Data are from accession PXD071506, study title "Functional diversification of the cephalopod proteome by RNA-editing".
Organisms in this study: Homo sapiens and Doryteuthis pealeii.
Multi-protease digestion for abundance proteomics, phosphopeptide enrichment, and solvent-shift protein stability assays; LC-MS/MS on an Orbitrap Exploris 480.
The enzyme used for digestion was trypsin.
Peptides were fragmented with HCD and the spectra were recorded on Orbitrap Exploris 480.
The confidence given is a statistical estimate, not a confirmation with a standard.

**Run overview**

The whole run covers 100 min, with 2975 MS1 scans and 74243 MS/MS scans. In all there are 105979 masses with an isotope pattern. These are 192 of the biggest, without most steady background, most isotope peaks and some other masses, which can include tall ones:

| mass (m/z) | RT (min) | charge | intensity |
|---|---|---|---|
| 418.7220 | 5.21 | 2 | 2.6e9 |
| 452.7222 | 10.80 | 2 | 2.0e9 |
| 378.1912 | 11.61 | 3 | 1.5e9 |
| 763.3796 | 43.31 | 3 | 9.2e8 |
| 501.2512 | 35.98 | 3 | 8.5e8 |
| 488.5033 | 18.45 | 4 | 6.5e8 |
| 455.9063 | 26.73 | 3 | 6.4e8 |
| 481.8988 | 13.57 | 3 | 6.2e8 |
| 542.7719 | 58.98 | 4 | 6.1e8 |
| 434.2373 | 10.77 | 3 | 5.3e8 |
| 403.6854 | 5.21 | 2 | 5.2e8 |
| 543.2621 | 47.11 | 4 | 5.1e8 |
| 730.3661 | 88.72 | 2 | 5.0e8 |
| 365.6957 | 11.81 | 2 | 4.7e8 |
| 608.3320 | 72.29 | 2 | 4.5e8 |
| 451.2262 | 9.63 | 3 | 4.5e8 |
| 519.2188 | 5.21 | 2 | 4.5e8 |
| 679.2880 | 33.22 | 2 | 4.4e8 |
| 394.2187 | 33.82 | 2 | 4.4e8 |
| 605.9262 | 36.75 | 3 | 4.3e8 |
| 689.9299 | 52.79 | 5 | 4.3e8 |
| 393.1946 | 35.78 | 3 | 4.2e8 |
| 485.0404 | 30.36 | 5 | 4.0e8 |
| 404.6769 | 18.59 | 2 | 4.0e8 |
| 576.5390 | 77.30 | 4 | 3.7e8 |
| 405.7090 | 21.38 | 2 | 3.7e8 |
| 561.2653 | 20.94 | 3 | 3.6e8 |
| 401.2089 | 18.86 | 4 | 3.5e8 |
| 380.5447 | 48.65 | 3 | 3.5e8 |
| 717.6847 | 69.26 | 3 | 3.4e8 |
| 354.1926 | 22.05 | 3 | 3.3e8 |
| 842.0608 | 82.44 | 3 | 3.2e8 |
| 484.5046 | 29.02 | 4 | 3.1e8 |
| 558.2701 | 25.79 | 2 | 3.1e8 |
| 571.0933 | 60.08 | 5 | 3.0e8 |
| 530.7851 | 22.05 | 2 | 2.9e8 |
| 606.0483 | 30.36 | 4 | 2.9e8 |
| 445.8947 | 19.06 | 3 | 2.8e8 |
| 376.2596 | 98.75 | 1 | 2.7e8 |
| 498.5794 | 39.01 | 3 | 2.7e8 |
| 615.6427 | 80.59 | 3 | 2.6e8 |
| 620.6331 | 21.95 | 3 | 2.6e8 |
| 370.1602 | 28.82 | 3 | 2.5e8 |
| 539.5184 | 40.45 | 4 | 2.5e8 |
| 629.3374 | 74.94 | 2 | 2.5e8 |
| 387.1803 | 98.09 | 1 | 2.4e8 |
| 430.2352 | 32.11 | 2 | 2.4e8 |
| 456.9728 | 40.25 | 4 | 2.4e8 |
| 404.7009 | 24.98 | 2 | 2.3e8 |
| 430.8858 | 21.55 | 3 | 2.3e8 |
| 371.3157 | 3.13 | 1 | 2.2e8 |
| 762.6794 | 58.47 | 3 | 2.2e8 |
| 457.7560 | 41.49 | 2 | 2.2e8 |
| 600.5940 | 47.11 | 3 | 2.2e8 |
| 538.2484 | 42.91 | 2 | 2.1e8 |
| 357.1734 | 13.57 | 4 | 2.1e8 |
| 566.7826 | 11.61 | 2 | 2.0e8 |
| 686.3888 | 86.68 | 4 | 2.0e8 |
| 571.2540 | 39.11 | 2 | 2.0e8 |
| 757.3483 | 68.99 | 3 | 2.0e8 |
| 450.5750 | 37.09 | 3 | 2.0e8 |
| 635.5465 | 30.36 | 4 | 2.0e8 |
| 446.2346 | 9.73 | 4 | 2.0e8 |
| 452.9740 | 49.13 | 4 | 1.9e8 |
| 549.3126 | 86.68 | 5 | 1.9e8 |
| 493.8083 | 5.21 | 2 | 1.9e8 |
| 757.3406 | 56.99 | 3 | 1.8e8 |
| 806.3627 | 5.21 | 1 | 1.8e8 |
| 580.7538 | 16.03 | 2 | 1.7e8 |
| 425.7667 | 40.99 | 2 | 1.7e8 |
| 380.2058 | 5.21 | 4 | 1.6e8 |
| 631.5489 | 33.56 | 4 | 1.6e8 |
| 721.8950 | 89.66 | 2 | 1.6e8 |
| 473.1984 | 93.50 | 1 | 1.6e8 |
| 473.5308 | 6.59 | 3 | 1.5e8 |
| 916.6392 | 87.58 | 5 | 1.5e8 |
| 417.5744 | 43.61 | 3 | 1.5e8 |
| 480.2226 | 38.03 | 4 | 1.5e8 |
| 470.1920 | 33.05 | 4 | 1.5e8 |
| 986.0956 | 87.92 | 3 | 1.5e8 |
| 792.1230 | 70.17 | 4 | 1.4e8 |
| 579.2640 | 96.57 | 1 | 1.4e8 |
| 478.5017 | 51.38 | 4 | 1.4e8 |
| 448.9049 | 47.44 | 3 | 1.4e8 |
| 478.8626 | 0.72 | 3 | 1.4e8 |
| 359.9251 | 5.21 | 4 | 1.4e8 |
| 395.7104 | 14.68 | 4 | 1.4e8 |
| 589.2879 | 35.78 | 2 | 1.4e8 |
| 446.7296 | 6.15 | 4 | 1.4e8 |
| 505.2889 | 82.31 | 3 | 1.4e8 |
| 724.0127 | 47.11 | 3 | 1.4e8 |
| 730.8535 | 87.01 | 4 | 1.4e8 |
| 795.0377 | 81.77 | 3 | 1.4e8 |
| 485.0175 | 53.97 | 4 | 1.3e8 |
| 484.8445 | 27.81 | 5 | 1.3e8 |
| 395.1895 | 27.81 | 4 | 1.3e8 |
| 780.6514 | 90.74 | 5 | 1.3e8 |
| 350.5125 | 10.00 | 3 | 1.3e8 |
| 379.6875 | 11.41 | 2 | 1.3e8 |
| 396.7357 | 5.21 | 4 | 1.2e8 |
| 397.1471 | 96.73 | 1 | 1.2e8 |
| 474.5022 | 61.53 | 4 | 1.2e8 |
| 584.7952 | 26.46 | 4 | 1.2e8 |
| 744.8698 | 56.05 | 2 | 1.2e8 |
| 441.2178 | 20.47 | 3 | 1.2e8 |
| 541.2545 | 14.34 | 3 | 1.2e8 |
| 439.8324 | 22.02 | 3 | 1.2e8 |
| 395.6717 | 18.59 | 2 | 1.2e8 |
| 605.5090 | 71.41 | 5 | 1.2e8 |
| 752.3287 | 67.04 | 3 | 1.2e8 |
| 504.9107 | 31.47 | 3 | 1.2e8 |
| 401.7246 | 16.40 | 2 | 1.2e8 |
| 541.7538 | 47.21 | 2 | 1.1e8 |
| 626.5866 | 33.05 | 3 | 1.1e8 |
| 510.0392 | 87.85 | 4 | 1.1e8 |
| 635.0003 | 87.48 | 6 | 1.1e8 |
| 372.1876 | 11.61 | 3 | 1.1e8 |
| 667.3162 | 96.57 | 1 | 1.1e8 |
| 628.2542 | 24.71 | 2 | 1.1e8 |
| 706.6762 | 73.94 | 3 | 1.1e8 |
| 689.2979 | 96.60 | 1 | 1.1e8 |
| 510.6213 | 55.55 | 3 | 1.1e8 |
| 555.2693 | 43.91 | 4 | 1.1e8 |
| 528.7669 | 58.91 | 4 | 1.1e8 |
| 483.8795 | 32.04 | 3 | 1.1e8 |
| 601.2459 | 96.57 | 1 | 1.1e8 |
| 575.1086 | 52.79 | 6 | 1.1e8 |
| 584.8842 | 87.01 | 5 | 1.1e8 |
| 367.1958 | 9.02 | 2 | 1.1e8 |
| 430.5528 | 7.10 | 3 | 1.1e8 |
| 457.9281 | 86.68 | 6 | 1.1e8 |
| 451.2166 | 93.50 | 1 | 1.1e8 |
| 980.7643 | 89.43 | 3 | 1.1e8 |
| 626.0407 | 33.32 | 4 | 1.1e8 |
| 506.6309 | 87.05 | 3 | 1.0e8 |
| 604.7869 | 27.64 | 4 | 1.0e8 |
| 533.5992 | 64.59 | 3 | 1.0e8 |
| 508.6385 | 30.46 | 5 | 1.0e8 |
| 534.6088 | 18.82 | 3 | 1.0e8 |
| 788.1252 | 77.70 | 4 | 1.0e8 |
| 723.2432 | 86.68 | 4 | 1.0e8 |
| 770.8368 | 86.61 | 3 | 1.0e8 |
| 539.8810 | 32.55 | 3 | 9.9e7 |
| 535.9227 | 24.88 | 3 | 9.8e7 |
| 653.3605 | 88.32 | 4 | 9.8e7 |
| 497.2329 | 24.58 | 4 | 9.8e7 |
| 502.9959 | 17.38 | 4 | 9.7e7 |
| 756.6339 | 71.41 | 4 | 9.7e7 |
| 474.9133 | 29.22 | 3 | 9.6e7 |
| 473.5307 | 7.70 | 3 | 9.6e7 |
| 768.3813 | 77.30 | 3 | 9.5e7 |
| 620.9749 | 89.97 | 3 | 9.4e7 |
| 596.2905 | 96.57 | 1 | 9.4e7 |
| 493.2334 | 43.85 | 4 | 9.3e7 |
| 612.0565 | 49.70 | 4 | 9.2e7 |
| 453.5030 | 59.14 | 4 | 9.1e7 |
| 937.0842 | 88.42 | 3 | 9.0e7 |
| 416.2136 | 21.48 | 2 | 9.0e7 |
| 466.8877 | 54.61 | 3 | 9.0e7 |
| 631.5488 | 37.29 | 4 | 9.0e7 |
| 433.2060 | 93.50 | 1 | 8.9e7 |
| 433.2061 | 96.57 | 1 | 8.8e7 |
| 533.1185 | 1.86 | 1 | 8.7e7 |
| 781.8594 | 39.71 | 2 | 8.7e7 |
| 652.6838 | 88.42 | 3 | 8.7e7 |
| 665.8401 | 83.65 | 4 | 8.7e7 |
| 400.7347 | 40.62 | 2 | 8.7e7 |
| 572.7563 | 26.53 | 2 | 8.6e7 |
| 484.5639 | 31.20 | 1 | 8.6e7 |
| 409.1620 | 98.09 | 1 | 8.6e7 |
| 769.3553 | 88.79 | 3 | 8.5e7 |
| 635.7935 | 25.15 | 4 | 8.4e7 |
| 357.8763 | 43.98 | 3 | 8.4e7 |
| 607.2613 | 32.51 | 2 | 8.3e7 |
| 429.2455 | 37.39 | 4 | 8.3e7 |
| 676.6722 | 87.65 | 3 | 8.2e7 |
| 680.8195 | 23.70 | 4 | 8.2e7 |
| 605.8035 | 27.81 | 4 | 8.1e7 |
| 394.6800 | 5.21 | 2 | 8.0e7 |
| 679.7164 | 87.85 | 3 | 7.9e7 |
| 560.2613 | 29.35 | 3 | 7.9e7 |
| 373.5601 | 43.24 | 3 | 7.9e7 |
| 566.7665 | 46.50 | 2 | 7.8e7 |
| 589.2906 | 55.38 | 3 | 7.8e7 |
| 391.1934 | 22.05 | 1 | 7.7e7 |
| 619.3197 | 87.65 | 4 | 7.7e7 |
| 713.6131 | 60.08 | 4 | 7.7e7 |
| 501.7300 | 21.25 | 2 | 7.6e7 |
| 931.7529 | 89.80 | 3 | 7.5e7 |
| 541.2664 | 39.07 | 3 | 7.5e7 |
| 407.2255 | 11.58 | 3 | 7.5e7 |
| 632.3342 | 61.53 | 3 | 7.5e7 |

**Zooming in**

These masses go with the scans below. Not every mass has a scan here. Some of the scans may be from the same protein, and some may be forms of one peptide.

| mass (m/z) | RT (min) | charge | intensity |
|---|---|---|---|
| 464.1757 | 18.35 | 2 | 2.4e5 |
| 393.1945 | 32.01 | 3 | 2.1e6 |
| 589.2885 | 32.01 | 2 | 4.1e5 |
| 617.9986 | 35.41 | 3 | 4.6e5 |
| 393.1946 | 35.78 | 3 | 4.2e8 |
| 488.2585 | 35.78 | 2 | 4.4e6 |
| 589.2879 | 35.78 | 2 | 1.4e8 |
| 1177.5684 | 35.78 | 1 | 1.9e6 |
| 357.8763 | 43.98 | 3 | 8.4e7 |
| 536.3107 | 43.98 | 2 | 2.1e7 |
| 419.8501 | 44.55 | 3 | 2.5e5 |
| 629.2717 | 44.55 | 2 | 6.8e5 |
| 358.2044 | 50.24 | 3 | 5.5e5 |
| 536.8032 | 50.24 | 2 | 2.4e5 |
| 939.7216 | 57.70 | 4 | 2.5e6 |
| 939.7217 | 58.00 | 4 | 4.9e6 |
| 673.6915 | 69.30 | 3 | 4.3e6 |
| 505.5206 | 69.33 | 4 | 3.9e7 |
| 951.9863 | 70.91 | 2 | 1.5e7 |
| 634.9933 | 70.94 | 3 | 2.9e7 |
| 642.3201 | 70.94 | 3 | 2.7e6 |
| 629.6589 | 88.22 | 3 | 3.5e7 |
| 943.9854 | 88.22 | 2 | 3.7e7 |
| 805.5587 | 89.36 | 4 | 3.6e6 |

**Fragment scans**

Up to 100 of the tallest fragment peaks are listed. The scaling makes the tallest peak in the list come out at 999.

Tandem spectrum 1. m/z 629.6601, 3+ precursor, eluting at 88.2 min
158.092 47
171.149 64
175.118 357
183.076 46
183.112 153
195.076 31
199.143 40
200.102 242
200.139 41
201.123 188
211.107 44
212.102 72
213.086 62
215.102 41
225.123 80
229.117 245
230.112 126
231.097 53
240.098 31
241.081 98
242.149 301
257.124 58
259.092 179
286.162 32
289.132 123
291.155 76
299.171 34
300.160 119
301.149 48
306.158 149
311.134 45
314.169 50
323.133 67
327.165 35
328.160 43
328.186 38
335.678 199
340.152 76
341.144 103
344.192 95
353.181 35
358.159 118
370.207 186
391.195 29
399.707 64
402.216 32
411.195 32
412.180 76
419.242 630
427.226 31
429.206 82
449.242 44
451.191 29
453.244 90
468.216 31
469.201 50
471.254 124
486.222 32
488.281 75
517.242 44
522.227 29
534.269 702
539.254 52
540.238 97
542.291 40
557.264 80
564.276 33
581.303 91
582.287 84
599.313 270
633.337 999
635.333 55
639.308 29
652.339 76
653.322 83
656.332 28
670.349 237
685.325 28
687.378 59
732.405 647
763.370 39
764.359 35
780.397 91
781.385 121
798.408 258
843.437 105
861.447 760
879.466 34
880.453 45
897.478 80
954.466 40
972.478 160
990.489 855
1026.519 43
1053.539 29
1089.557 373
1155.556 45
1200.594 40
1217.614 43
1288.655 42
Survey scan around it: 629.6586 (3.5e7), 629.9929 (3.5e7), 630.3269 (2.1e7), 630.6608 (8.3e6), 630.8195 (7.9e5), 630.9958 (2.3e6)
Assigned peaks:
175.12: y1
306.16: y2
419.24: y3
534.27: y4
633.34: y5
732.41: y6
861.45: y7
990.49: y8
1089.56: y9
1217.61: y10
1288.66: y11
242.15: b2
370.21: b3
471.25: b4
599.31: b5
670.35: b6
798.41: b7
897.48: b8
1026.52: b9
1155.56: b10
158.09: y1-NH3
289.13: y2-NH3
402.22: y3-NH3
517.24: y4-NH3
843.44: y7-H2O
972.48: y8-H2O
1200.59: y10-NH3
225.12: b2-NH3
353.18: b3-NH3
453.24: b4-H2O
581.30: b5-H2O
582.29: b5-NH3
652.34: b6-H2O
653.32: b6-NH3
780.40: b7-H2O
781.39: b7-NH3
879.47: b8-H2O
880.45: b8-NH3
171.15: internal-VV-CO
199.14: internal-VV
200.10: internal-QA
201.12: internal-VE-CO
211.11: internal-VE-H2O
212.10: internal-QT-H2O
215.10: internal-VD
229.12: internal-VE
230.11: internal-QT
231.10: internal-EE-CO
241.08: internal-EE-H2O
257.12: internal-QQ
259.09: internal-EE
299.17: internal-AQV
301.15: internal-TQA
314.17: internal-VVD
328.16: internal-QAQ
328.19: internal-EVV
340.15: internal-VEE-H2O
358.16: internal-VEE
427.23: internal-QAQV
429.21: internal-QTQA
Peptide call: LQQTQAQVEEVVDIMR
Chance of being right: 99%
Other possibilities: none
From: Synaptobrevin (P47194, Doryteuthis pealeii)

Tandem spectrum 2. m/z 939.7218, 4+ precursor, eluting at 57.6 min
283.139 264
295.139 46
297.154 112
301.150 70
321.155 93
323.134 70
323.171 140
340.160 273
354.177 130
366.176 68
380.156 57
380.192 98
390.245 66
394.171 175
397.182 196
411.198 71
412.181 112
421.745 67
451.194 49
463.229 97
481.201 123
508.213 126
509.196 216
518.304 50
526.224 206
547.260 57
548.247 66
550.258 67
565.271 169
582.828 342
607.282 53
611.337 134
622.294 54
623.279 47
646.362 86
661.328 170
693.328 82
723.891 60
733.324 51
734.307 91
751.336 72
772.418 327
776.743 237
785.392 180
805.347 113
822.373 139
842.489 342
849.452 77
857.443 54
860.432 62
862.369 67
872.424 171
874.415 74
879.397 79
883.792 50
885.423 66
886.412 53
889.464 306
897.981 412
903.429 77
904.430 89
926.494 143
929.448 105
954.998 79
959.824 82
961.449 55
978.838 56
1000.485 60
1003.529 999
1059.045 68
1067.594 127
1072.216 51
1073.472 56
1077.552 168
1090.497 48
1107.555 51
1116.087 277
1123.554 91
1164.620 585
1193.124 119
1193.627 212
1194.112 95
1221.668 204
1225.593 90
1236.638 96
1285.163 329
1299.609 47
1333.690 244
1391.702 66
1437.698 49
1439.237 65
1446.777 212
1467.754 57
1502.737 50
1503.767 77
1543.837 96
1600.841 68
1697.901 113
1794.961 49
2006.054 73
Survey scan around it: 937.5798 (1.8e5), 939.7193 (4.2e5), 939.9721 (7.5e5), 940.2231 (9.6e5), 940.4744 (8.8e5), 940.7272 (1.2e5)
Assigned peaks:
390.25: y3
518.30: y4
646.36: y5
842.49: y7
421.75: y7^2+
1067.59: y9
582.83: y10^2+
1221.67: y11
611.34: y11^2+
1446.78: y13
723.89: y13^2+
1543.84: y14
772.42: y14^2+
1600.84: y15
1697.90: y16
849.45: y16^2+
1794.96: y17
897.98: y17^2+
926.49: y18^2+
955.00: y19^2+
2006.05: y20
1003.53: y20^2+
1116.09: y22^2+
1164.62: y23^2+
776.74: y23^3+
1193.12: y24^2+
1236.64: y25^2+
1285.16: y26^2+
1333.69: y27^2+
889.46: y27^3+
1439.24: y30^2+
959.82: y30^3+
1467.75: y31^2+
978.84: y31^3+
1077.55: y34^3+
412.18: b4
526.22: b5
623.28: b6
751.34: b7
822.37: b8
879.40: b9
1090.50: b12
1059.05: y21-NH3^2+
394.17: b4-H2O
508.21: b5-H2O
509.20: b5-NH3
733.32: b7-H2O
734.31: b7-NH3
805.35: b8-NH3
862.37: b9-NH3
1073.47: b12-NH3
283.14: internal-GPQ
297.15: internal-PQA
323.17: internal-PPQ
340.16: internal-PQN
354.18: internal-PQAG
380.19: internal-GPPQ
397.18: internal-GPQN
411.20: internal-NPQA
463.23: internal-PGGPPG
565.27: internal-PQNPQ
1193.63: y24^2+ isotope
Peptide call: [Acetyl]-SGPQNPQAGPGGPPSGPPQPGGPPGPPQGPPQPVQQSKR
Chance of being right: 99%
Other possibilities: none
From: Synaptobrevin (P47194, Doryteuthis pealeii)

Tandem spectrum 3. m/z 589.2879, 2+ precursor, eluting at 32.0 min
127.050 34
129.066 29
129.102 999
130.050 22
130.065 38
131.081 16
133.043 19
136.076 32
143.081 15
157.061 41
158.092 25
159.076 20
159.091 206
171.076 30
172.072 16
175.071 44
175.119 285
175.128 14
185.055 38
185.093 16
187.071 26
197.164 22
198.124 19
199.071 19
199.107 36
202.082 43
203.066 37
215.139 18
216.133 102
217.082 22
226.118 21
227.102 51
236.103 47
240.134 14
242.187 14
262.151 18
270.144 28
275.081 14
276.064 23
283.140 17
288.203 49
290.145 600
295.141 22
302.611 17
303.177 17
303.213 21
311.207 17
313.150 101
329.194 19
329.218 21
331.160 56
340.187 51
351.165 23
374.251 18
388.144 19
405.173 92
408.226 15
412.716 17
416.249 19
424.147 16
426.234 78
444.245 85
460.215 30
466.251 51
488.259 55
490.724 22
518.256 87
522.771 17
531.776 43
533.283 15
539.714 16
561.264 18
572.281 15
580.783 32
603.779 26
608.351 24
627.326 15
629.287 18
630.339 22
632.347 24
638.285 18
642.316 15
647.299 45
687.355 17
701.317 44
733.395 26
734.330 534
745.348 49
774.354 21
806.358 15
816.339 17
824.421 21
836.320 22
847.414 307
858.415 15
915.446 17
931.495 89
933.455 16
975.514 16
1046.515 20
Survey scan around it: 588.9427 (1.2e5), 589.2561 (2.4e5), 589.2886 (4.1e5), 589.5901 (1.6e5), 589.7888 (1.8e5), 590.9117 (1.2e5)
Assigned peaks:
175.12: y1
290.15: y2
405.17: y3
518.26: y4
647.30: y5
734.33: y6
847.41: y7
975.51: y8
488.26: y8^2+
531.78: y9^2+
203.07: b2
331.16: b3
444.25: b4
158.09: y1-NH3
388.14: y3-NH3
629.29: y5-H2O
522.77: y9-H2O^2+
185.06: b2-H2O
313.15: b3-H2O
426.23: b4-H2O
175.07: a2
416.25: a4
198.12: internal-SK-H2O
199.07: internal-SE-H2O
216.13: internal-SK
217.08: internal-SE
242.19: internal-KI
311.21: internal-SKI-H2O
329.22: internal-SKI
Peptide call: DSKISELDDR
Chance of being right: 99%
Other possibilities: none
From: Synaptobrevin (P47194, Doryteuthis pealeii)

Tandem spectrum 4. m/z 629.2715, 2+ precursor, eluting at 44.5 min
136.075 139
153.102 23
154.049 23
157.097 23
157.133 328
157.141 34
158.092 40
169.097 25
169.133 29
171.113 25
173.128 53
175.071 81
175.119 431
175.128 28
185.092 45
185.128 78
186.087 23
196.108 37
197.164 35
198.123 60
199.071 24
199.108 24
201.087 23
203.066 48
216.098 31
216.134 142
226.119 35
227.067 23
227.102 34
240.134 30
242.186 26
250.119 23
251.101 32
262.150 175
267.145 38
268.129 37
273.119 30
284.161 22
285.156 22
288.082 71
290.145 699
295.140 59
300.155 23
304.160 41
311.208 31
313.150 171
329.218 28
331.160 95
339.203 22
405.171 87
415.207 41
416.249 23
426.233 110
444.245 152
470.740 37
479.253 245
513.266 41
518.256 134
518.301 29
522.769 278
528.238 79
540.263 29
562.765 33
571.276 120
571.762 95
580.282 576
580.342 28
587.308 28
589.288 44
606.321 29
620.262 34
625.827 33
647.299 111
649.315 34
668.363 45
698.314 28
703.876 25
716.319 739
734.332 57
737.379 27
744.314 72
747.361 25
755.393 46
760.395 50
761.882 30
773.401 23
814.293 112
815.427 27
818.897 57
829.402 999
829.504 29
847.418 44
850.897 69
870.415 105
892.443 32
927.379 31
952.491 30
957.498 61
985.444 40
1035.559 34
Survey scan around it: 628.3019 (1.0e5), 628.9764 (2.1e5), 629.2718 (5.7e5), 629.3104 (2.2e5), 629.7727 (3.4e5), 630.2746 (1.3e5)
Relative to scan 3, the neutral mass is about 79.97 Da heavier. Recurring here: that scan's b2, b3, b4, y1, y2, y3, y4 and y5. Shifted by that mass, divided by the ion's charge: that scan's y6 to 814.29, y7 to 927.38, y8^2+ to 528.24, y9^2+ to 571.76.
Assigned peaks:
175.12: y1
290.15: y2
405.17: y3
518.26: y4
647.30: y5
814.29: y6
927.38: y7
528.24: y8^2+
571.76: y9^2+
203.07: b2
331.16: b3
444.25: b4
158.09: y1-NH3
273.12: y2-NH3
716.32: y6-H3PO4
829.40: y7-H3PO4
415.21: y7-H3PO4^2+
957.50: y8-H3PO4
479.25: y8-H3PO4^2+
522.77: y9-H3PO4^2+
313.15: b3-H2O
426.23: b4-H2O
513.27: b5-H3PO4
755.39: b7-H3PO4
870.42: b8-H3PO4
985.44: b9-H3PO4
175.07: a2
416.25: a4
580.28: precursor-H3PO4^2+
620.26: precursor-H2O^2+
198.12: internal-SK-H2O
216.13: internal-SK
242.19: internal-KI
311.21: internal-SKI-H2O
329.22: internal-SKI
Peptide call: DSKIS[Phospho]ELDDR
Chance of being right: 99%
Other possibilities: none
From: Synaptobrevin (P47194, Doryteuthis pealeii)

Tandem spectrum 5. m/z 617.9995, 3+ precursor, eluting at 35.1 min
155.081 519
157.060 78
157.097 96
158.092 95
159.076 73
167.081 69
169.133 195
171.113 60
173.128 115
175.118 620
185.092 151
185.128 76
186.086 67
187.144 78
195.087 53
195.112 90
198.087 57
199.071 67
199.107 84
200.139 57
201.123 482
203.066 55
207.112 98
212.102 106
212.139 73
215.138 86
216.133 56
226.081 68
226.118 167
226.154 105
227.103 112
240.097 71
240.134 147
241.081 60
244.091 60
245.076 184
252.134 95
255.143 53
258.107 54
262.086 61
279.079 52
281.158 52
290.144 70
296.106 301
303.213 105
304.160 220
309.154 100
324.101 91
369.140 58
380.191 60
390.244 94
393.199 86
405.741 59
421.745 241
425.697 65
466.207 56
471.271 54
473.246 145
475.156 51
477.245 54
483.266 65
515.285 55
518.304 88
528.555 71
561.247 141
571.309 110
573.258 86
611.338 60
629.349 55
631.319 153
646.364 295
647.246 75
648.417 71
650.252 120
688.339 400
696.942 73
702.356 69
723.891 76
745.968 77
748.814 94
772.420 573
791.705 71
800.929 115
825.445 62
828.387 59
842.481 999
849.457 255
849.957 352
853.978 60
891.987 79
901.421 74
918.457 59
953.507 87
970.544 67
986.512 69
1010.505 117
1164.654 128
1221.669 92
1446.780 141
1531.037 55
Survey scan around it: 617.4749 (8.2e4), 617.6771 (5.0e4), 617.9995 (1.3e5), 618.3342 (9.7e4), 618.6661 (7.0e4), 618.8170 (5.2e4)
Compared with scan 2, this peptide measures about 1903.88 Da lighter. Shared peaks include scan 2's y7, y7^2+, y11, y11^2+, y13, y13^2+, y14^2+ and y16^2+.
Assigned peaks:
175.12: y1
303.21: y2
390.24: y3
518.30: y4
646.36: y5
842.48: y7
421.75: y7^2+
970.54: y8
1164.65: y10
1221.67: y11
611.34: y11^2+
1446.78: y13
723.89: y13^2+
772.42: y14^2+
800.93: y15^2+
849.46: y16^2+
155.08: b2
252.13: b3
309.15: b4
631.32: b7
688.34: b8
1010.51: b11
158.09: y1-NH3
953.51: y8-NH3
281.16: a4
186.09: internal-QG
195.11: internal-PP
216.13: internal-SK
226.12: internal-PQ
380.19: internal-GPPQ
477.25: internal-PGPPQ
849.96: y16^2+ isotope
Peptide call: GPPGPPQGPPQPVQQSKR
Chance of being right: 98%
Other possibilities: none
From: Synaptobrevin (P47194, Doryteuthis pealeii)

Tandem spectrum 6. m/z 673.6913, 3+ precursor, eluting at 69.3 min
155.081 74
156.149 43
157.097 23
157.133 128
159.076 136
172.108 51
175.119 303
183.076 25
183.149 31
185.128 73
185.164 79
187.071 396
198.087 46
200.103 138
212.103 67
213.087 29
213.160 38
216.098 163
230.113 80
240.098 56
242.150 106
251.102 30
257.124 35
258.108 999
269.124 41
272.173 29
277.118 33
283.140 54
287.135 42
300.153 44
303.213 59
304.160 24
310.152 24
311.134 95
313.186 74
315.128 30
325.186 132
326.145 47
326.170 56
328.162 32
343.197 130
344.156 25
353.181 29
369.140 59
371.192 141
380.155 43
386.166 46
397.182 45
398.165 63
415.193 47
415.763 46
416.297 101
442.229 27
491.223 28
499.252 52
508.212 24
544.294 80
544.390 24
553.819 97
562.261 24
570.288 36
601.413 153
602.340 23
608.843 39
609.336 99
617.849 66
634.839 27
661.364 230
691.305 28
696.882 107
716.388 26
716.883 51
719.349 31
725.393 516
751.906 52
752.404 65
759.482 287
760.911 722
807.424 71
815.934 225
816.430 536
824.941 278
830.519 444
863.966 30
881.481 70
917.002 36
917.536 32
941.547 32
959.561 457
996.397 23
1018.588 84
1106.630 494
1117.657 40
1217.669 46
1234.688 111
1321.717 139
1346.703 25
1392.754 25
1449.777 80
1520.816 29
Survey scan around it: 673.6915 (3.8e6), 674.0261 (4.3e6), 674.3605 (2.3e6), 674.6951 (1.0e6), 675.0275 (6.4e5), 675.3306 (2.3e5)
Assigned peaks:
175.12: y1
303.21: y2
416.30: y3
544.39: y4
601.41: y5
759.48: y7
830.52: y8
415.76: y8^2+
959.56: y9
1106.63: y10
553.82: y10^2+
1234.69: y11
617.85: y11^2+
1321.72: y12
661.36: y12^2+
1392.75: y13
696.88: y13^2+
1449.78: y14
725.39: y14^2+
1520.82: y15
760.91: y15^2+
824.94: y16^2+
881.48: y17^2+
917.00: y18^2+
187.07: b2
258.11: b3
371.19: b4
499.25: b5
570.29: b6
941.55: y9-H2O
1217.67: y11-NH3
608.84: y11-H2O^2+
609.34: y11-NH3^2+
716.39: y14-H2O^2+
716.88: y14-NH3^2+
751.91: y15-H2O^2+
752.40: y15-NH3^2+
815.93: y16-H2O^2+
816.43: y16-NH3^2+
240.10: b3-H2O
353.18: b4-H2O
159.08: a2
230.11: a3
343.20: a4
157.13: internal-AL-CO
172.11: internal-QA-CO
185.13: internal-AL
198.09: internal-SQ-H2O
200.10: internal-QA
216.10: internal-SQ
242.15: internal-LQ
257.12: internal-QAG
269.12: internal-ASQ-H2O
277.12: internal-FE
287.14: internal-ASQ
300.15: internal-DAL
313.19: internal-ALQ
328.16: internal-QAGA
344.16: internal-GASQ
Peptide call: ADALQAGASQFEASAGKLKR
Chance of being right: 99%
Other possibilities: none
From: Synaptobrevin (P47194, Doryteuthis pealeii)

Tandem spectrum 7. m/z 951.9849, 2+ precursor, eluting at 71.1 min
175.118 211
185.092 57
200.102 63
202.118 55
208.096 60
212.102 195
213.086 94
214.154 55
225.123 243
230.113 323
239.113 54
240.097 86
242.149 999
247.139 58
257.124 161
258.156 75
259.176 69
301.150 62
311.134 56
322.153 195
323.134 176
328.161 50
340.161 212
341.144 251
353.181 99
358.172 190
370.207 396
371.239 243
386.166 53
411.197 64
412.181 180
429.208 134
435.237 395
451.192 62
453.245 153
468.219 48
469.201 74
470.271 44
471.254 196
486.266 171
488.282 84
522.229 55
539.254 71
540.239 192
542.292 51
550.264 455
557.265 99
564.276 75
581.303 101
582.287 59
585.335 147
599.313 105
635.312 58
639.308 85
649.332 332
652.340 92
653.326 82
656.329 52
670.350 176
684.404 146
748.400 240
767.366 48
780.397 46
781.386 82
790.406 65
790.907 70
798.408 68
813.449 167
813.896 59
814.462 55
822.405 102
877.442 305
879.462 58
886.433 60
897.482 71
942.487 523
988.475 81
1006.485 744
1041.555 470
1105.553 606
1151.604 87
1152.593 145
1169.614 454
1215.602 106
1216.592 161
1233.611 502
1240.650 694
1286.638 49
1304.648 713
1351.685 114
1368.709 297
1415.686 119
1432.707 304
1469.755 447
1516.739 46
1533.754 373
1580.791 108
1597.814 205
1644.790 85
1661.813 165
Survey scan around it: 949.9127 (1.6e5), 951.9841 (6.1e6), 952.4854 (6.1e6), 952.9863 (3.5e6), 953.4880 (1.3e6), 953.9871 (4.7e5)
Against scan 1, the neutral mass is about 16.00 Da heavier. The peaks in common include that scan's b2, b3, b4, b5, b6, b7, b8 and y1. Shifted by that mass: that scan's y2 to 322.15, y3 to 435.24, y4 to 550.26, y5 to 649.33, y6 to 748.40.
Assigned peaks:
175.12: y1
322.15: y2
435.24: y3
550.26: y4
649.33: y5
748.40: y6
877.44: y7
1006.49: y8
1105.55: y9
1233.61: y10
1304.65: y11
1432.71: y12
1533.75: y13
1661.81: y14
242.15: b2
370.21: b3
471.25: b4
599.31: b5
670.35: b6
798.41: b7
897.48: b8
258.16: y2-CH4SO
371.24: y3-CH4SO
486.27: y4-CH4SO
585.34: y5-CH4SO
684.40: y6-CH4SO
813.45: y7-CH4SO
942.49: y8-CH4SO
988.48: y8-H2O
1041.56: y9-CH4SO
1169.61: y10-CH4SO
1215.60: y10-H2O
1216.59: y10-NH3
1240.65: y11-CH4SO
1286.64: y11-H2O
1368.71: y12-CH4SO
1415.69: y12-NH3
1469.76: y13-CH4SO
1516.74: y13-NH3
1597.81: y14-CH4SO
1644.79: y14-NH3
822.41: y14-H2O^2+
886.43: y15-H2O^2+
225.12: b2-NH3
353.18: b3-NH3
453.25: b4-H2O
581.30: b5-H2O
582.29: b5-NH3
652.34: b6-H2O
653.33: b6-NH3
780.40: b7-H2O
781.39: b7-NH3
879.46: b8-H2O
214.15: a2
200.10: internal-QA
202.12: internal-QT-CO
212.10: internal-QT-H2O
230.11: internal-QT
257.12: internal-QQ
301.15: internal-TQA
328.16: internal-QAQ
340.16: internal-QQT-H2O
358.17: internal-QQT
429.21: internal-QTQA
Peptide call: LQQTQAQVEEVVDIM[Oxidation]R
Chance of being right: 99%
Other possibilities: none
From: Synaptobrevin (P47194, Doryteuthis pealeii)

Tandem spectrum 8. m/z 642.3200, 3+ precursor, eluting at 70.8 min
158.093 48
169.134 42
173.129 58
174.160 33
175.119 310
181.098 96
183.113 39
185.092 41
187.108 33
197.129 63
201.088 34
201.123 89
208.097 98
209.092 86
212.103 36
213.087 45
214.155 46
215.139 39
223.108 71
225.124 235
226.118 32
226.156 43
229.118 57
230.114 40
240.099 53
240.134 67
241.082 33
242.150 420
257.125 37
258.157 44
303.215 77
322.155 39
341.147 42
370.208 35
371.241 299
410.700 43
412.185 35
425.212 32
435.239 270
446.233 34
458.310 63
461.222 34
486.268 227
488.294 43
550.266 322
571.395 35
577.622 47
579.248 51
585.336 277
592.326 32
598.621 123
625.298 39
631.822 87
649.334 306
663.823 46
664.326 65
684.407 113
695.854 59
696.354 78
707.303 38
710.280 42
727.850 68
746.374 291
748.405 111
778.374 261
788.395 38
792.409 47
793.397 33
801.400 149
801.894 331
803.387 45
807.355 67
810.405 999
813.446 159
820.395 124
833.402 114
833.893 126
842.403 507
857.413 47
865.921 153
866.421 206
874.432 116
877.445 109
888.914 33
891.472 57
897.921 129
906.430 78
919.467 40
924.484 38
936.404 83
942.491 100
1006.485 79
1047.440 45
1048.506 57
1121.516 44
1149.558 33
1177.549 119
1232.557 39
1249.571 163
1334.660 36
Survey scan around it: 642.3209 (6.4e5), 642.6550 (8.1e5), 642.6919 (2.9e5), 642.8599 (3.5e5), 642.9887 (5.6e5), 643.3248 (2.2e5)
Assigned peaks: -
Peptide call: unidentified

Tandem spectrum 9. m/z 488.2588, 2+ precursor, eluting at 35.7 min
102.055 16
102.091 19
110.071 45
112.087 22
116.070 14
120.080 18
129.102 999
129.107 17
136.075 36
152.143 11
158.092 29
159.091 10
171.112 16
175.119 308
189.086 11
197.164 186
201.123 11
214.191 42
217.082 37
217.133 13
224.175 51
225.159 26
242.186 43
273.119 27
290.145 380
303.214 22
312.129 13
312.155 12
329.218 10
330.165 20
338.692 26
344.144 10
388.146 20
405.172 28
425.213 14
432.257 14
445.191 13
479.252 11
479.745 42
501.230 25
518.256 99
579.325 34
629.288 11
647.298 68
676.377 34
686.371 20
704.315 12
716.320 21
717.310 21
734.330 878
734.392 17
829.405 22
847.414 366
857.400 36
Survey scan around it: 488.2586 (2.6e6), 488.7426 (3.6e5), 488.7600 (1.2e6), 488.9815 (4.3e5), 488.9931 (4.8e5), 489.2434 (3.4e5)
Relative to scan 3, this peptide measures about 202.06 Da lighter. Shared peaks include that scan's y1, y2, y3, y4, y5, y6 and y7. Shifted by that mass: that scan's b4 to 242.19 (b2 here).
Assigned peaks:
175.12: y1
290.15: y2
405.17: y3
518.26: y4
647.30: y5
734.33: y6
847.41: y7
242.19: b2
329.22: b3
686.37: b6
158.09: y1-NH3
273.12: y2-NH3
388.15: y3-NH3
501.23: y4-NH3
629.29: y5-H2O
716.32: y6-H2O
717.31: y6-NH3
829.41: y7-H2O
224.18: b2-H2O
225.16: b2-NH3
214.19: a2
479.25: precursor-H2O^2+
479.75: precursor-NH3^2+
189.09: internal-SE-CO
201.12: internal-IS
217.08: internal-SE
312.16: internal-ISE-H2O
330.17: internal-ISE
344.14: internal-LDD
445.19: internal-SELD
102.06: Imm-E
112.09: Imm-R-NH3
Peptide call: KISELDDR
Chance of being right: 75%
Other possibilities: KLSELDDR (prob. 20%)
From: Synaptobrevin (P47194, Doryteuthis pealeii) (or a close relative)

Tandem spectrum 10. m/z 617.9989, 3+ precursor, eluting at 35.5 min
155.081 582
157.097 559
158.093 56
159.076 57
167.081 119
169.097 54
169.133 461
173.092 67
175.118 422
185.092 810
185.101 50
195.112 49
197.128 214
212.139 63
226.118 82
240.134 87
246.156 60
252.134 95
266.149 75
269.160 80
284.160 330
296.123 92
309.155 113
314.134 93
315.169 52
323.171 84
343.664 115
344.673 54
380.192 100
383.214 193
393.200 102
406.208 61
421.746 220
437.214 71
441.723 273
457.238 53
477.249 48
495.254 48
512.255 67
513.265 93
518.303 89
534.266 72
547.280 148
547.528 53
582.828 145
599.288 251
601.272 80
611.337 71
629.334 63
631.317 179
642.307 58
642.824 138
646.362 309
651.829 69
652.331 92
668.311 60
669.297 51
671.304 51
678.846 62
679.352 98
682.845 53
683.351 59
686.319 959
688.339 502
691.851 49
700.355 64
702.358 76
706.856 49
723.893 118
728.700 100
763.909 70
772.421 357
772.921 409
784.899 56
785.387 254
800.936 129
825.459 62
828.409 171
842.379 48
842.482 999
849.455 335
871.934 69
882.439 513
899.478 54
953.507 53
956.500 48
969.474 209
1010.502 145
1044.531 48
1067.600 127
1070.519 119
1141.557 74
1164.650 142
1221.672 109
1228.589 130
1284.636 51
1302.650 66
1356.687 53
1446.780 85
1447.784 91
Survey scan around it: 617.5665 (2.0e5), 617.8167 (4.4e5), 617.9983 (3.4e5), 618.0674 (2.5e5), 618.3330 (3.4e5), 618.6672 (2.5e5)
Same precursor as scan 5 and at about the same time. Shared peaks include that scan's y10, y11, y11^2+, y13, y13^2+, y14^2+, y15^2+ and y16^2+.
Assigned peaks:
175.12: y1
518.30: y4
646.36: y5
842.48: y7
421.75: y7^2+
1067.60: y9
1164.65: y10
582.83: y10^2+
1221.67: y11
611.34: y11^2+
1446.78: y13
723.89: y13^2+
772.42: y14^2+
800.94: y15^2+
849.46: y16^2+
155.08: b2
252.13: b3
309.16: b4
406.21: b5
631.32: b7
688.34: b8
785.39: b9
882.44: b10
1010.50: b11
158.09: y1-NH3
629.33: y5-NH3
315.17: y5-NH3^2+
825.46: y7-NH3
953.51: y8-NH3
763.91: y14-NH3^2+
169.13: internal-PV-CO
195.11: internal-PP
197.13: internal-PV
226.12: internal-PQ
323.17: internal-PPQ
380.19: internal-GPPQ
534.27: internal-PGPPQG
772.92: y14^2+ isotope
1447.78: y13 isotope
Peptide call: GPPGPPQGPPQPVQQSKR
Chance of being right: 95%
Other possibilities: PGPGPPQGPPQPVQQSKR (prob. 5%)
From: Synaptobrevin (P47194, Doryteuthis pealeii)

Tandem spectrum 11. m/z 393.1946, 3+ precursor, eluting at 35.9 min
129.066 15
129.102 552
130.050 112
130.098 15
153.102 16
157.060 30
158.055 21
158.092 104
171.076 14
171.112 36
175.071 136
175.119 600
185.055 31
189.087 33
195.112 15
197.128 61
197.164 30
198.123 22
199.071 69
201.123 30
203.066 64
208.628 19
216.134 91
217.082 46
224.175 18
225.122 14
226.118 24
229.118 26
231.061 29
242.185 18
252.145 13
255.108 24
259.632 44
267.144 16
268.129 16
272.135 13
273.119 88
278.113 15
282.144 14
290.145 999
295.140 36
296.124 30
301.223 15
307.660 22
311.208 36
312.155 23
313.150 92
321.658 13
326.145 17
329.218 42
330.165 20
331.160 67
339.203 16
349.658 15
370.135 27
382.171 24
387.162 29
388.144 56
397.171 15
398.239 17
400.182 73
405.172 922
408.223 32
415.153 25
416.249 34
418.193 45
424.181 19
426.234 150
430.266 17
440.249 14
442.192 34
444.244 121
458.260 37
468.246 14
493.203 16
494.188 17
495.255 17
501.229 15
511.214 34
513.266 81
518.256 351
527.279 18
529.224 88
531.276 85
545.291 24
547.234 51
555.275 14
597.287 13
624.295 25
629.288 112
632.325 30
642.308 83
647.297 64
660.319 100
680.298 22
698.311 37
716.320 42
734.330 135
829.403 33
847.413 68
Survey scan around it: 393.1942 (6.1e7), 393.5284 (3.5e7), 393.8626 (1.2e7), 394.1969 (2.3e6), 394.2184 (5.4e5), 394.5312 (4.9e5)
Same neutral mass as scan 3, in a different charge state, but 4 min later. Recurring here: that scan's b4, y1, y2, y3, y4, y5, y6 and y7.
Assigned peaks:
175.12: y1
290.15: y2
405.17: y3
518.26: y4
259.63: y4^2+
647.30: y5
734.33: y6
847.41: y7
203.07: b2
331.16: b3
444.24: b4
531.28: b5
660.32: b6
158.09: y1-NH3
272.14: y2-H2O
273.12: y2-NH3
387.16: y3-H2O
388.14: y3-NH3
501.23: y4-NH3
629.29: y5-H2O
716.32: y6-H2O
829.40: y7-H2O
185.06: b2-H2O
313.15: b3-H2O
426.23: b4-H2O
513.27: b5-H2O
642.31: b6-H2O
321.66: b6-H2O^2+
175.07: a2
416.25: a4
632.33: a6
189.09: internal-SE-CO
198.12: internal-SK-H2O
199.07: internal-SE-H2O
201.12: internal-IS
216.13: internal-SK
217.08: internal-SE
229.12: internal-LD
231.06: internal-DD
242.19: internal-KI
311.21: internal-SKI-H2O
312.16: internal-ISE-H2O
329.22: internal-SKI
330.17: internal-ISE
458.26: internal-KISE
Peptide call: DSKISELDDR
Chance of being right: 99%
Other possibilities: none
From: Synaptobrevin (P47194, Doryteuthis pealeii)

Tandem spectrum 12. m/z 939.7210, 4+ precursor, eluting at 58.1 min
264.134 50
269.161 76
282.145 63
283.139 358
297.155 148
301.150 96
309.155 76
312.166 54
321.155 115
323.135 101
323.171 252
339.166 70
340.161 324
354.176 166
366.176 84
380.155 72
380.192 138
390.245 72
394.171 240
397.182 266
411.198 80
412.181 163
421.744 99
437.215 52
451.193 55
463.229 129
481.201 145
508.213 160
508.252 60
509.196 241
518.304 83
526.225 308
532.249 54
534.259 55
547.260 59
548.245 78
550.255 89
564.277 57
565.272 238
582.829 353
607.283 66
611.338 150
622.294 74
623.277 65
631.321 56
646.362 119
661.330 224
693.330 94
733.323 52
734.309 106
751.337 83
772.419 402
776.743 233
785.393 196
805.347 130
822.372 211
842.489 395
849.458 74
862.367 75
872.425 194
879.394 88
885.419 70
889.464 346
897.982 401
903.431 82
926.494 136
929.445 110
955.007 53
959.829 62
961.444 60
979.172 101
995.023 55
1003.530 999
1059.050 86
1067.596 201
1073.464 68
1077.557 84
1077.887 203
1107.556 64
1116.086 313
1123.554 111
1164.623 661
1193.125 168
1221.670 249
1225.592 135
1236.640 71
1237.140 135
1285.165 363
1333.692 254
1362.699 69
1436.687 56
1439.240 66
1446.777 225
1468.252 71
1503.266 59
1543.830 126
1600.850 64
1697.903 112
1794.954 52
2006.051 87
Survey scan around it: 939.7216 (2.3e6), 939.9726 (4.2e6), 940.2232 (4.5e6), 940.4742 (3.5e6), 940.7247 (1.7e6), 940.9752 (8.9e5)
Same precursor as scan 2. Shared peaks include that scan's y24^2+, y25^2+, y26^2+, y27^2+, y27^3+, y30^2+, y30^3+ and y34^3+.
Assigned peaks:
390.25: y3
518.30: y4
646.36: y5
842.49: y7
421.74: y7^2+
1067.60: y9
582.83: y10^2+
1221.67: y11
611.34: y11^2+
1446.78: y13
1543.83: y14
772.42: y14^2+
1600.85: y15
1697.90: y16
849.46: y16^2+
1794.95: y17
897.98: y17^2+
926.49: y18^2+
955.01: y19^2+
2006.05: y20
1003.53: y20^2+
1116.09: y22^2+
1164.62: y23^2+
776.74: y23^3+
1193.13: y24^2+
1236.64: y25^2+
1285.17: y26^2+
1333.69: y27^2+
889.46: y27^3+
1439.24: y30^2+
959.83: y30^3+
1503.27: y32^2+
1077.56: y34^3+
412.18: b4
526.23: b5
623.28: b6
751.34: b7
822.37: b8
879.39: b9
995.02: y20-NH3^2+
1059.05: y21-NH3^2+
394.17: b4-H2O
508.21: b5-H2O
509.20: b5-NH3
733.32: b7-H2O
734.31: b7-NH3
805.35: b8-NH3
862.37: b9-NH3
1073.46: b12-NH3
264.13: internal-PPS-H2O
282.15: internal-PPS
283.14: internal-GPQ
297.16: internal-PQA
309.16: internal-PGGP
323.17: internal-PPQ
339.17: internal-GPPS
340.16: internal-PQN
354.18: internal-PQAG
380.19: internal-GPPQ
397.18: internal-GPQN
411.20: internal-NPQA
437.22: internal-PQNP
463.23: internal-PGGPPG
508.25: internal-PQAGPG
564.28: internal-PSGPPQ
565.27: internal-PQNPQ
1077.89: y34^3+ isotope
1237.14: y25^2+ isotope
Peptide call: [Acetyl]-SGPQNPQAGPGGPPSGPPQPGGPPGPPQGPPQPVQQSKR
Chance of being right: 99%
Other possibilities: none
From: Synaptobrevin (P47194, Doryteuthis pealeii)

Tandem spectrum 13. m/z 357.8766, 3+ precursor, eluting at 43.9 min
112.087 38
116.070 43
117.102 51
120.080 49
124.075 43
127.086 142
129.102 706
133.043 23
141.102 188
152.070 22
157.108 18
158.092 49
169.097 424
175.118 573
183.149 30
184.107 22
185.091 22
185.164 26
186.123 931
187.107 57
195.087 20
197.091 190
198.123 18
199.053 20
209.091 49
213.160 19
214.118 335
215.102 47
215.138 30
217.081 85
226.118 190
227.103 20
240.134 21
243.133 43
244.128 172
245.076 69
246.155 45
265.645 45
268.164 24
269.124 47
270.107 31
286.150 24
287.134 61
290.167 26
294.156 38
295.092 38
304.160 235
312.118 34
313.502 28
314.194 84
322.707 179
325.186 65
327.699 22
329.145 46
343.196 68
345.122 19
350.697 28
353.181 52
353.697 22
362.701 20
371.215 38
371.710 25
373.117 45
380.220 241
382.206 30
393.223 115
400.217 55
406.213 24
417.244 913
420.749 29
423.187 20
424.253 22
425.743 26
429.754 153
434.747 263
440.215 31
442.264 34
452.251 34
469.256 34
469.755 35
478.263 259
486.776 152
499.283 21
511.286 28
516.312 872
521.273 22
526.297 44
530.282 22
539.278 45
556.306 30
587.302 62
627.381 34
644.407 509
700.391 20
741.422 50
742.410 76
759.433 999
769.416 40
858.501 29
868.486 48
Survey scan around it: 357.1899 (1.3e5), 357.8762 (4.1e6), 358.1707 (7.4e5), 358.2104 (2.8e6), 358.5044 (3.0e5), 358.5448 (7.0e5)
Assigned peaks:
175.12: y1
304.16: y2
417.24: y3
516.31: y4
644.41: y5
322.71: y5^2+
759.43: y6
380.22: y6^2+
858.50: y7
429.75: y7^2+
486.78: y8^2+
214.12: b2
556.31: b5
157.11: y1-H2O
158.09: y1-NH3
286.15: y2-H2O
287.13: y2-NH3
400.22: y3-NH3
499.28: y4-NH3
627.38: y5-NH3
314.19: y5-NH3^2+
741.42: y6-H2O
742.41: y6-NH3
371.22: y6-H2O^2+
371.71: y6-NH3^2+
420.75: y7-H2O^2+
478.26: y8-NH3^2+
197.09: b2-NH3
539.28: b5-NH3
186.12: a2
185.16: internal-VL-CO
187.11: internal-VD-CO
213.16: internal-VL
215.10: internal-VD
215.14: internal-LE-CO
243.13: internal-LE
244.13: internal-DK
329.15: internal-NVD
343.20: internal-VDK
442.26: internal-VDKV
112.09: Imm-R-NH3
Peptide call: VNVDKVLER
Chance of being right: 99%
Other possibilities: none
From: Synaptobrevin (P47194, Doryteuthis pealeii) (or a close relative)

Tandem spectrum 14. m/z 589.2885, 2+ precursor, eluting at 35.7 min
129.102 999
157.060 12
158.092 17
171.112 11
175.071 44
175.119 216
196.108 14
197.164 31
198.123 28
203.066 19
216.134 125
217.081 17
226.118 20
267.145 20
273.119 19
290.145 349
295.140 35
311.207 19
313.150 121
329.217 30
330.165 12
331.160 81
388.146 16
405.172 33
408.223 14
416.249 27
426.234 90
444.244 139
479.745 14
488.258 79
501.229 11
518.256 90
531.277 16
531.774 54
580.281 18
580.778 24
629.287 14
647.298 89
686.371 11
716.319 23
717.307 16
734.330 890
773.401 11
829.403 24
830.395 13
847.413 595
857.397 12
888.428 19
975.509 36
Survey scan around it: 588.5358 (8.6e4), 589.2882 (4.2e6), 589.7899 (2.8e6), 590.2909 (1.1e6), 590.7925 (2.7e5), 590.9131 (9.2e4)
The same neutral mass as scan 11, in a different charge state and at about the same time. The peaks in common include that scan's b5, y1, y2, y3, y4, y5, y6 and y7.
Assigned peaks:
175.12: y1
290.15: y2
405.17: y3
518.26: y4
647.30: y5
734.33: y6
847.41: y7
975.51: y8
488.26: y8^2+
531.77: y9^2+
203.07: b2
331.16: b3
444.24: b4
531.28: b5
773.40: b7
888.43: b8
158.09: y1-NH3
273.12: y2-NH3
388.15: y3-NH3
501.23: y4-NH3
629.29: y5-H2O
716.32: y6-H2O
717.31: y6-NH3
829.40: y7-H2O
479.75: y8-NH3^2+
313.15: b3-H2O
426.23: b4-H2O
175.07: a2
416.25: a4
580.28: precursor-H2O^2+
580.78: precursor-NH3^2+
198.12: internal-SK-H2O
216.13: internal-SK
217.08: internal-SE
311.21: internal-SKI-H2O
329.22: internal-SKI
330.17: internal-ISE
Peptide call: DSKISELDDR
Chance of being right: 99%
Other possibilities: none
From: Synaptobrevin (P47194, Doryteuthis pealeii)

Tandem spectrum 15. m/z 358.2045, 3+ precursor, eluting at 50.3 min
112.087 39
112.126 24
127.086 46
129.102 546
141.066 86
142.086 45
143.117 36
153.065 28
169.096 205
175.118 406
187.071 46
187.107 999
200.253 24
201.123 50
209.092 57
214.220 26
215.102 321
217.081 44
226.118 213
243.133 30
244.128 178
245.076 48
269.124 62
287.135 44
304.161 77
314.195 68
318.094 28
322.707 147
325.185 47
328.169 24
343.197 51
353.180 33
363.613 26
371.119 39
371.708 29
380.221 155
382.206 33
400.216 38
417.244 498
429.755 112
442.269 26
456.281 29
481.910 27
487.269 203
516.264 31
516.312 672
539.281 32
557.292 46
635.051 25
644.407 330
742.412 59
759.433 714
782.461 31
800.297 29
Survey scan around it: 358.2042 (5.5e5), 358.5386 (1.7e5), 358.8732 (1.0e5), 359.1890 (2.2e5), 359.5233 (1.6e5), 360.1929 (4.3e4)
Relative to scan 13, the neutral mass is about 0.98 Da heavier. The peaks in common include that scan's y2, y3, y4, y5, y5^2+, y6, y6^2+ and y7^2+. Moved by the same mass, divided by the ion's charge: scan 13's b2 to 215.10, b5 to 557.29, y8^2+ to 487.27.
Assigned peaks:
175.12: y1
304.16: y2
417.24: y3
516.31: y4
644.41: y5
322.71: y5^2+
759.43: y6
380.22: y6^2+
429.76: y7^2+
487.27: y8^2+
215.10: b2
557.29: b5
287.14: y2-NH3
400.22: y3-NH3
314.20: y5-NH3^2+
742.41: y6-NH3
371.71: y6-NH3^2+
539.28: b5-H2O
187.11: a2
243.13: internal-LE
244.13: internal-DK
343.20: internal-VDK
456.28: internal-DKVL
112.09: Imm-R-NH3
Peptide call: VN[Deamidated]VDKVLER
Chance of being right: 99%
Other possibilities: none
From: Synaptobrevin (P47194, Doryteuthis pealeii) (or a close relative)

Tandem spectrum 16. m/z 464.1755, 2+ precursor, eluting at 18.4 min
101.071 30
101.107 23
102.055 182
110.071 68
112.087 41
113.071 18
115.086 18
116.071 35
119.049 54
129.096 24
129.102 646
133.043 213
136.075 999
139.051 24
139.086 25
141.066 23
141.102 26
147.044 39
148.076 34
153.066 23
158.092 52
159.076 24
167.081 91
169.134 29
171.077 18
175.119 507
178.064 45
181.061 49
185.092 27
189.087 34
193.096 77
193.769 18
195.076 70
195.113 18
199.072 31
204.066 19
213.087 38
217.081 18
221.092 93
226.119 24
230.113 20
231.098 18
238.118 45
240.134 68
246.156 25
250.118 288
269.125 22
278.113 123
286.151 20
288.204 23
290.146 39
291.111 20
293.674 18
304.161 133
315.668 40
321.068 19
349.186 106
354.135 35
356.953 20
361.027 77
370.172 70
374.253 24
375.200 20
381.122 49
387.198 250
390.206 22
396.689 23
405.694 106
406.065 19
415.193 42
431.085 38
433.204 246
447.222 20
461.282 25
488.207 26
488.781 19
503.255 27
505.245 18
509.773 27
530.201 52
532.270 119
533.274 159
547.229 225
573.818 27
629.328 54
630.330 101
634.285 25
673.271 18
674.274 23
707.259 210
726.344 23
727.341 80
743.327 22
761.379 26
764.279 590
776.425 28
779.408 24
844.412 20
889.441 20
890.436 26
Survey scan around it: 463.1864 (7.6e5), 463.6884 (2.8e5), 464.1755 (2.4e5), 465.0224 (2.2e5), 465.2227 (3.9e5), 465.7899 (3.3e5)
Assigned peaks:
175.12: y1
290.15: y2
387.20: y3
547.23: y4
707.26: y5
354.14: y5^2+
764.28: y6
221.09: b2
381.12: b3
158.09: y1-NH3
370.17: y3-NH3
530.20: y4-NH3
193.10: a2
185.09: internal-PD-CO
213.09: internal-PD
321.07: internal-C[Carbamidomethyl]C[Carbamidomethyl]
112.09: Imm-R-NH3
133.04: Imm-C(cam)
136.08: Imm-Y
Peptide call: YGC[Carbamidomethyl]C[Carbamidomethyl]PDR
Chance of being right: 95%
Other possibilities: none
From: Papilin (PAPLN, O95428, Homo sapiens)

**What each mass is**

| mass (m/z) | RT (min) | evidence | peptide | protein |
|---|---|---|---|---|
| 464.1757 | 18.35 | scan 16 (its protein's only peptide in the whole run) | YGC[Carbamidomethyl]C[Carbamidomethyl]PDR | PAPLN (rests on one peptide) |
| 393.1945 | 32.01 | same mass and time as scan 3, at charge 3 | DSKISELDDR | Synaptobrevin (P47194) |
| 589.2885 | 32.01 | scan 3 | DSKISELDDR | Synaptobrevin (P47194) |
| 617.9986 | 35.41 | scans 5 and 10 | GPPGPPQGPPQPVQQSKR | Synaptobrevin (P47194) |
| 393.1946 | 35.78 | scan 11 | DSKISELDDR | Synaptobrevin (P47194) |
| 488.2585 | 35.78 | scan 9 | KISELDDR (I or L uncertain) | Synaptobrevin (P47194) (or a close relative) |
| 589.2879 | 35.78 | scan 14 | DSKISELDDR | Synaptobrevin (P47194) |
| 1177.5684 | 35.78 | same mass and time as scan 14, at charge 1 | DSKISELDDR | Synaptobrevin (P47194) |
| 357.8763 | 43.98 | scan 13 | VNVDKVLER | Synaptobrevin (P47194) (or a close relative) |
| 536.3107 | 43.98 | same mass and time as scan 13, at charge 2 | VNVDKVLER | Synaptobrevin (P47194) (or a close relative) |
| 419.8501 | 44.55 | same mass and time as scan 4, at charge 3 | DSKIS[Phospho]ELDDR | Synaptobrevin (P47194) |
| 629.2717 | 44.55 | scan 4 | DSKIS[Phospho]ELDDR | Synaptobrevin (P47194) |
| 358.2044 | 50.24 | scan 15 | VN[Deamidated]VDKVLER | Synaptobrevin (P47194) (or a close relative) |
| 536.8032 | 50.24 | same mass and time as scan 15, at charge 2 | VN[Deamidated]VDKVLER | Synaptobrevin (P47194) (or a close relative) |
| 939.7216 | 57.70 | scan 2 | [Acetyl]-SGPQNPQAGPGGPPSGPPQPGGPPGPPQGPPQPVQQSKR | Synaptobrevin (P47194) |
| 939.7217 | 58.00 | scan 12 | [Acetyl]-SGPQNPQAGPGGPPSGPPQPGGPPGPPQGPPQPVQQSKR | Synaptobrevin (P47194) |
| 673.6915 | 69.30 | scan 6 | ADALQAGASQFEASAGKLKR | Synaptobrevin (P47194) |
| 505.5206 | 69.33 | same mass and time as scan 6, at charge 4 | ADALQAGASQFEASAGKLKR | Synaptobrevin (P47194) |
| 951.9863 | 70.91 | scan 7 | LQQTQAQVEEVVDIM[Oxidation]R | Synaptobrevin (P47194) |
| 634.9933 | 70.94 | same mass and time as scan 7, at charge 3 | LQQTQAQVEEVVDIM[Oxidation]R | Synaptobrevin (P47194) |
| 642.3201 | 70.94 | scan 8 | not assigned | - |
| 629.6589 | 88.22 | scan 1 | LQQTQAQVEEVVDIMR | Synaptobrevin (P47194) |
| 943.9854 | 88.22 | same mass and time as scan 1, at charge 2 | LQQTQAQVEEVVDIMR | Synaptobrevin (P47194) |
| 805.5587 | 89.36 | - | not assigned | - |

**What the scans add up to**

- Scans 1, 2, 3, 4, 5, 6, 7, 9, 10, 11, 12, 13, 14 and 15: 7 peptides of Synaptobrevin (P47194, Doryteuthis pealeii). These scans cover residues 2-95 of its 125 residues. 2 of the peptides could also come from a close relative.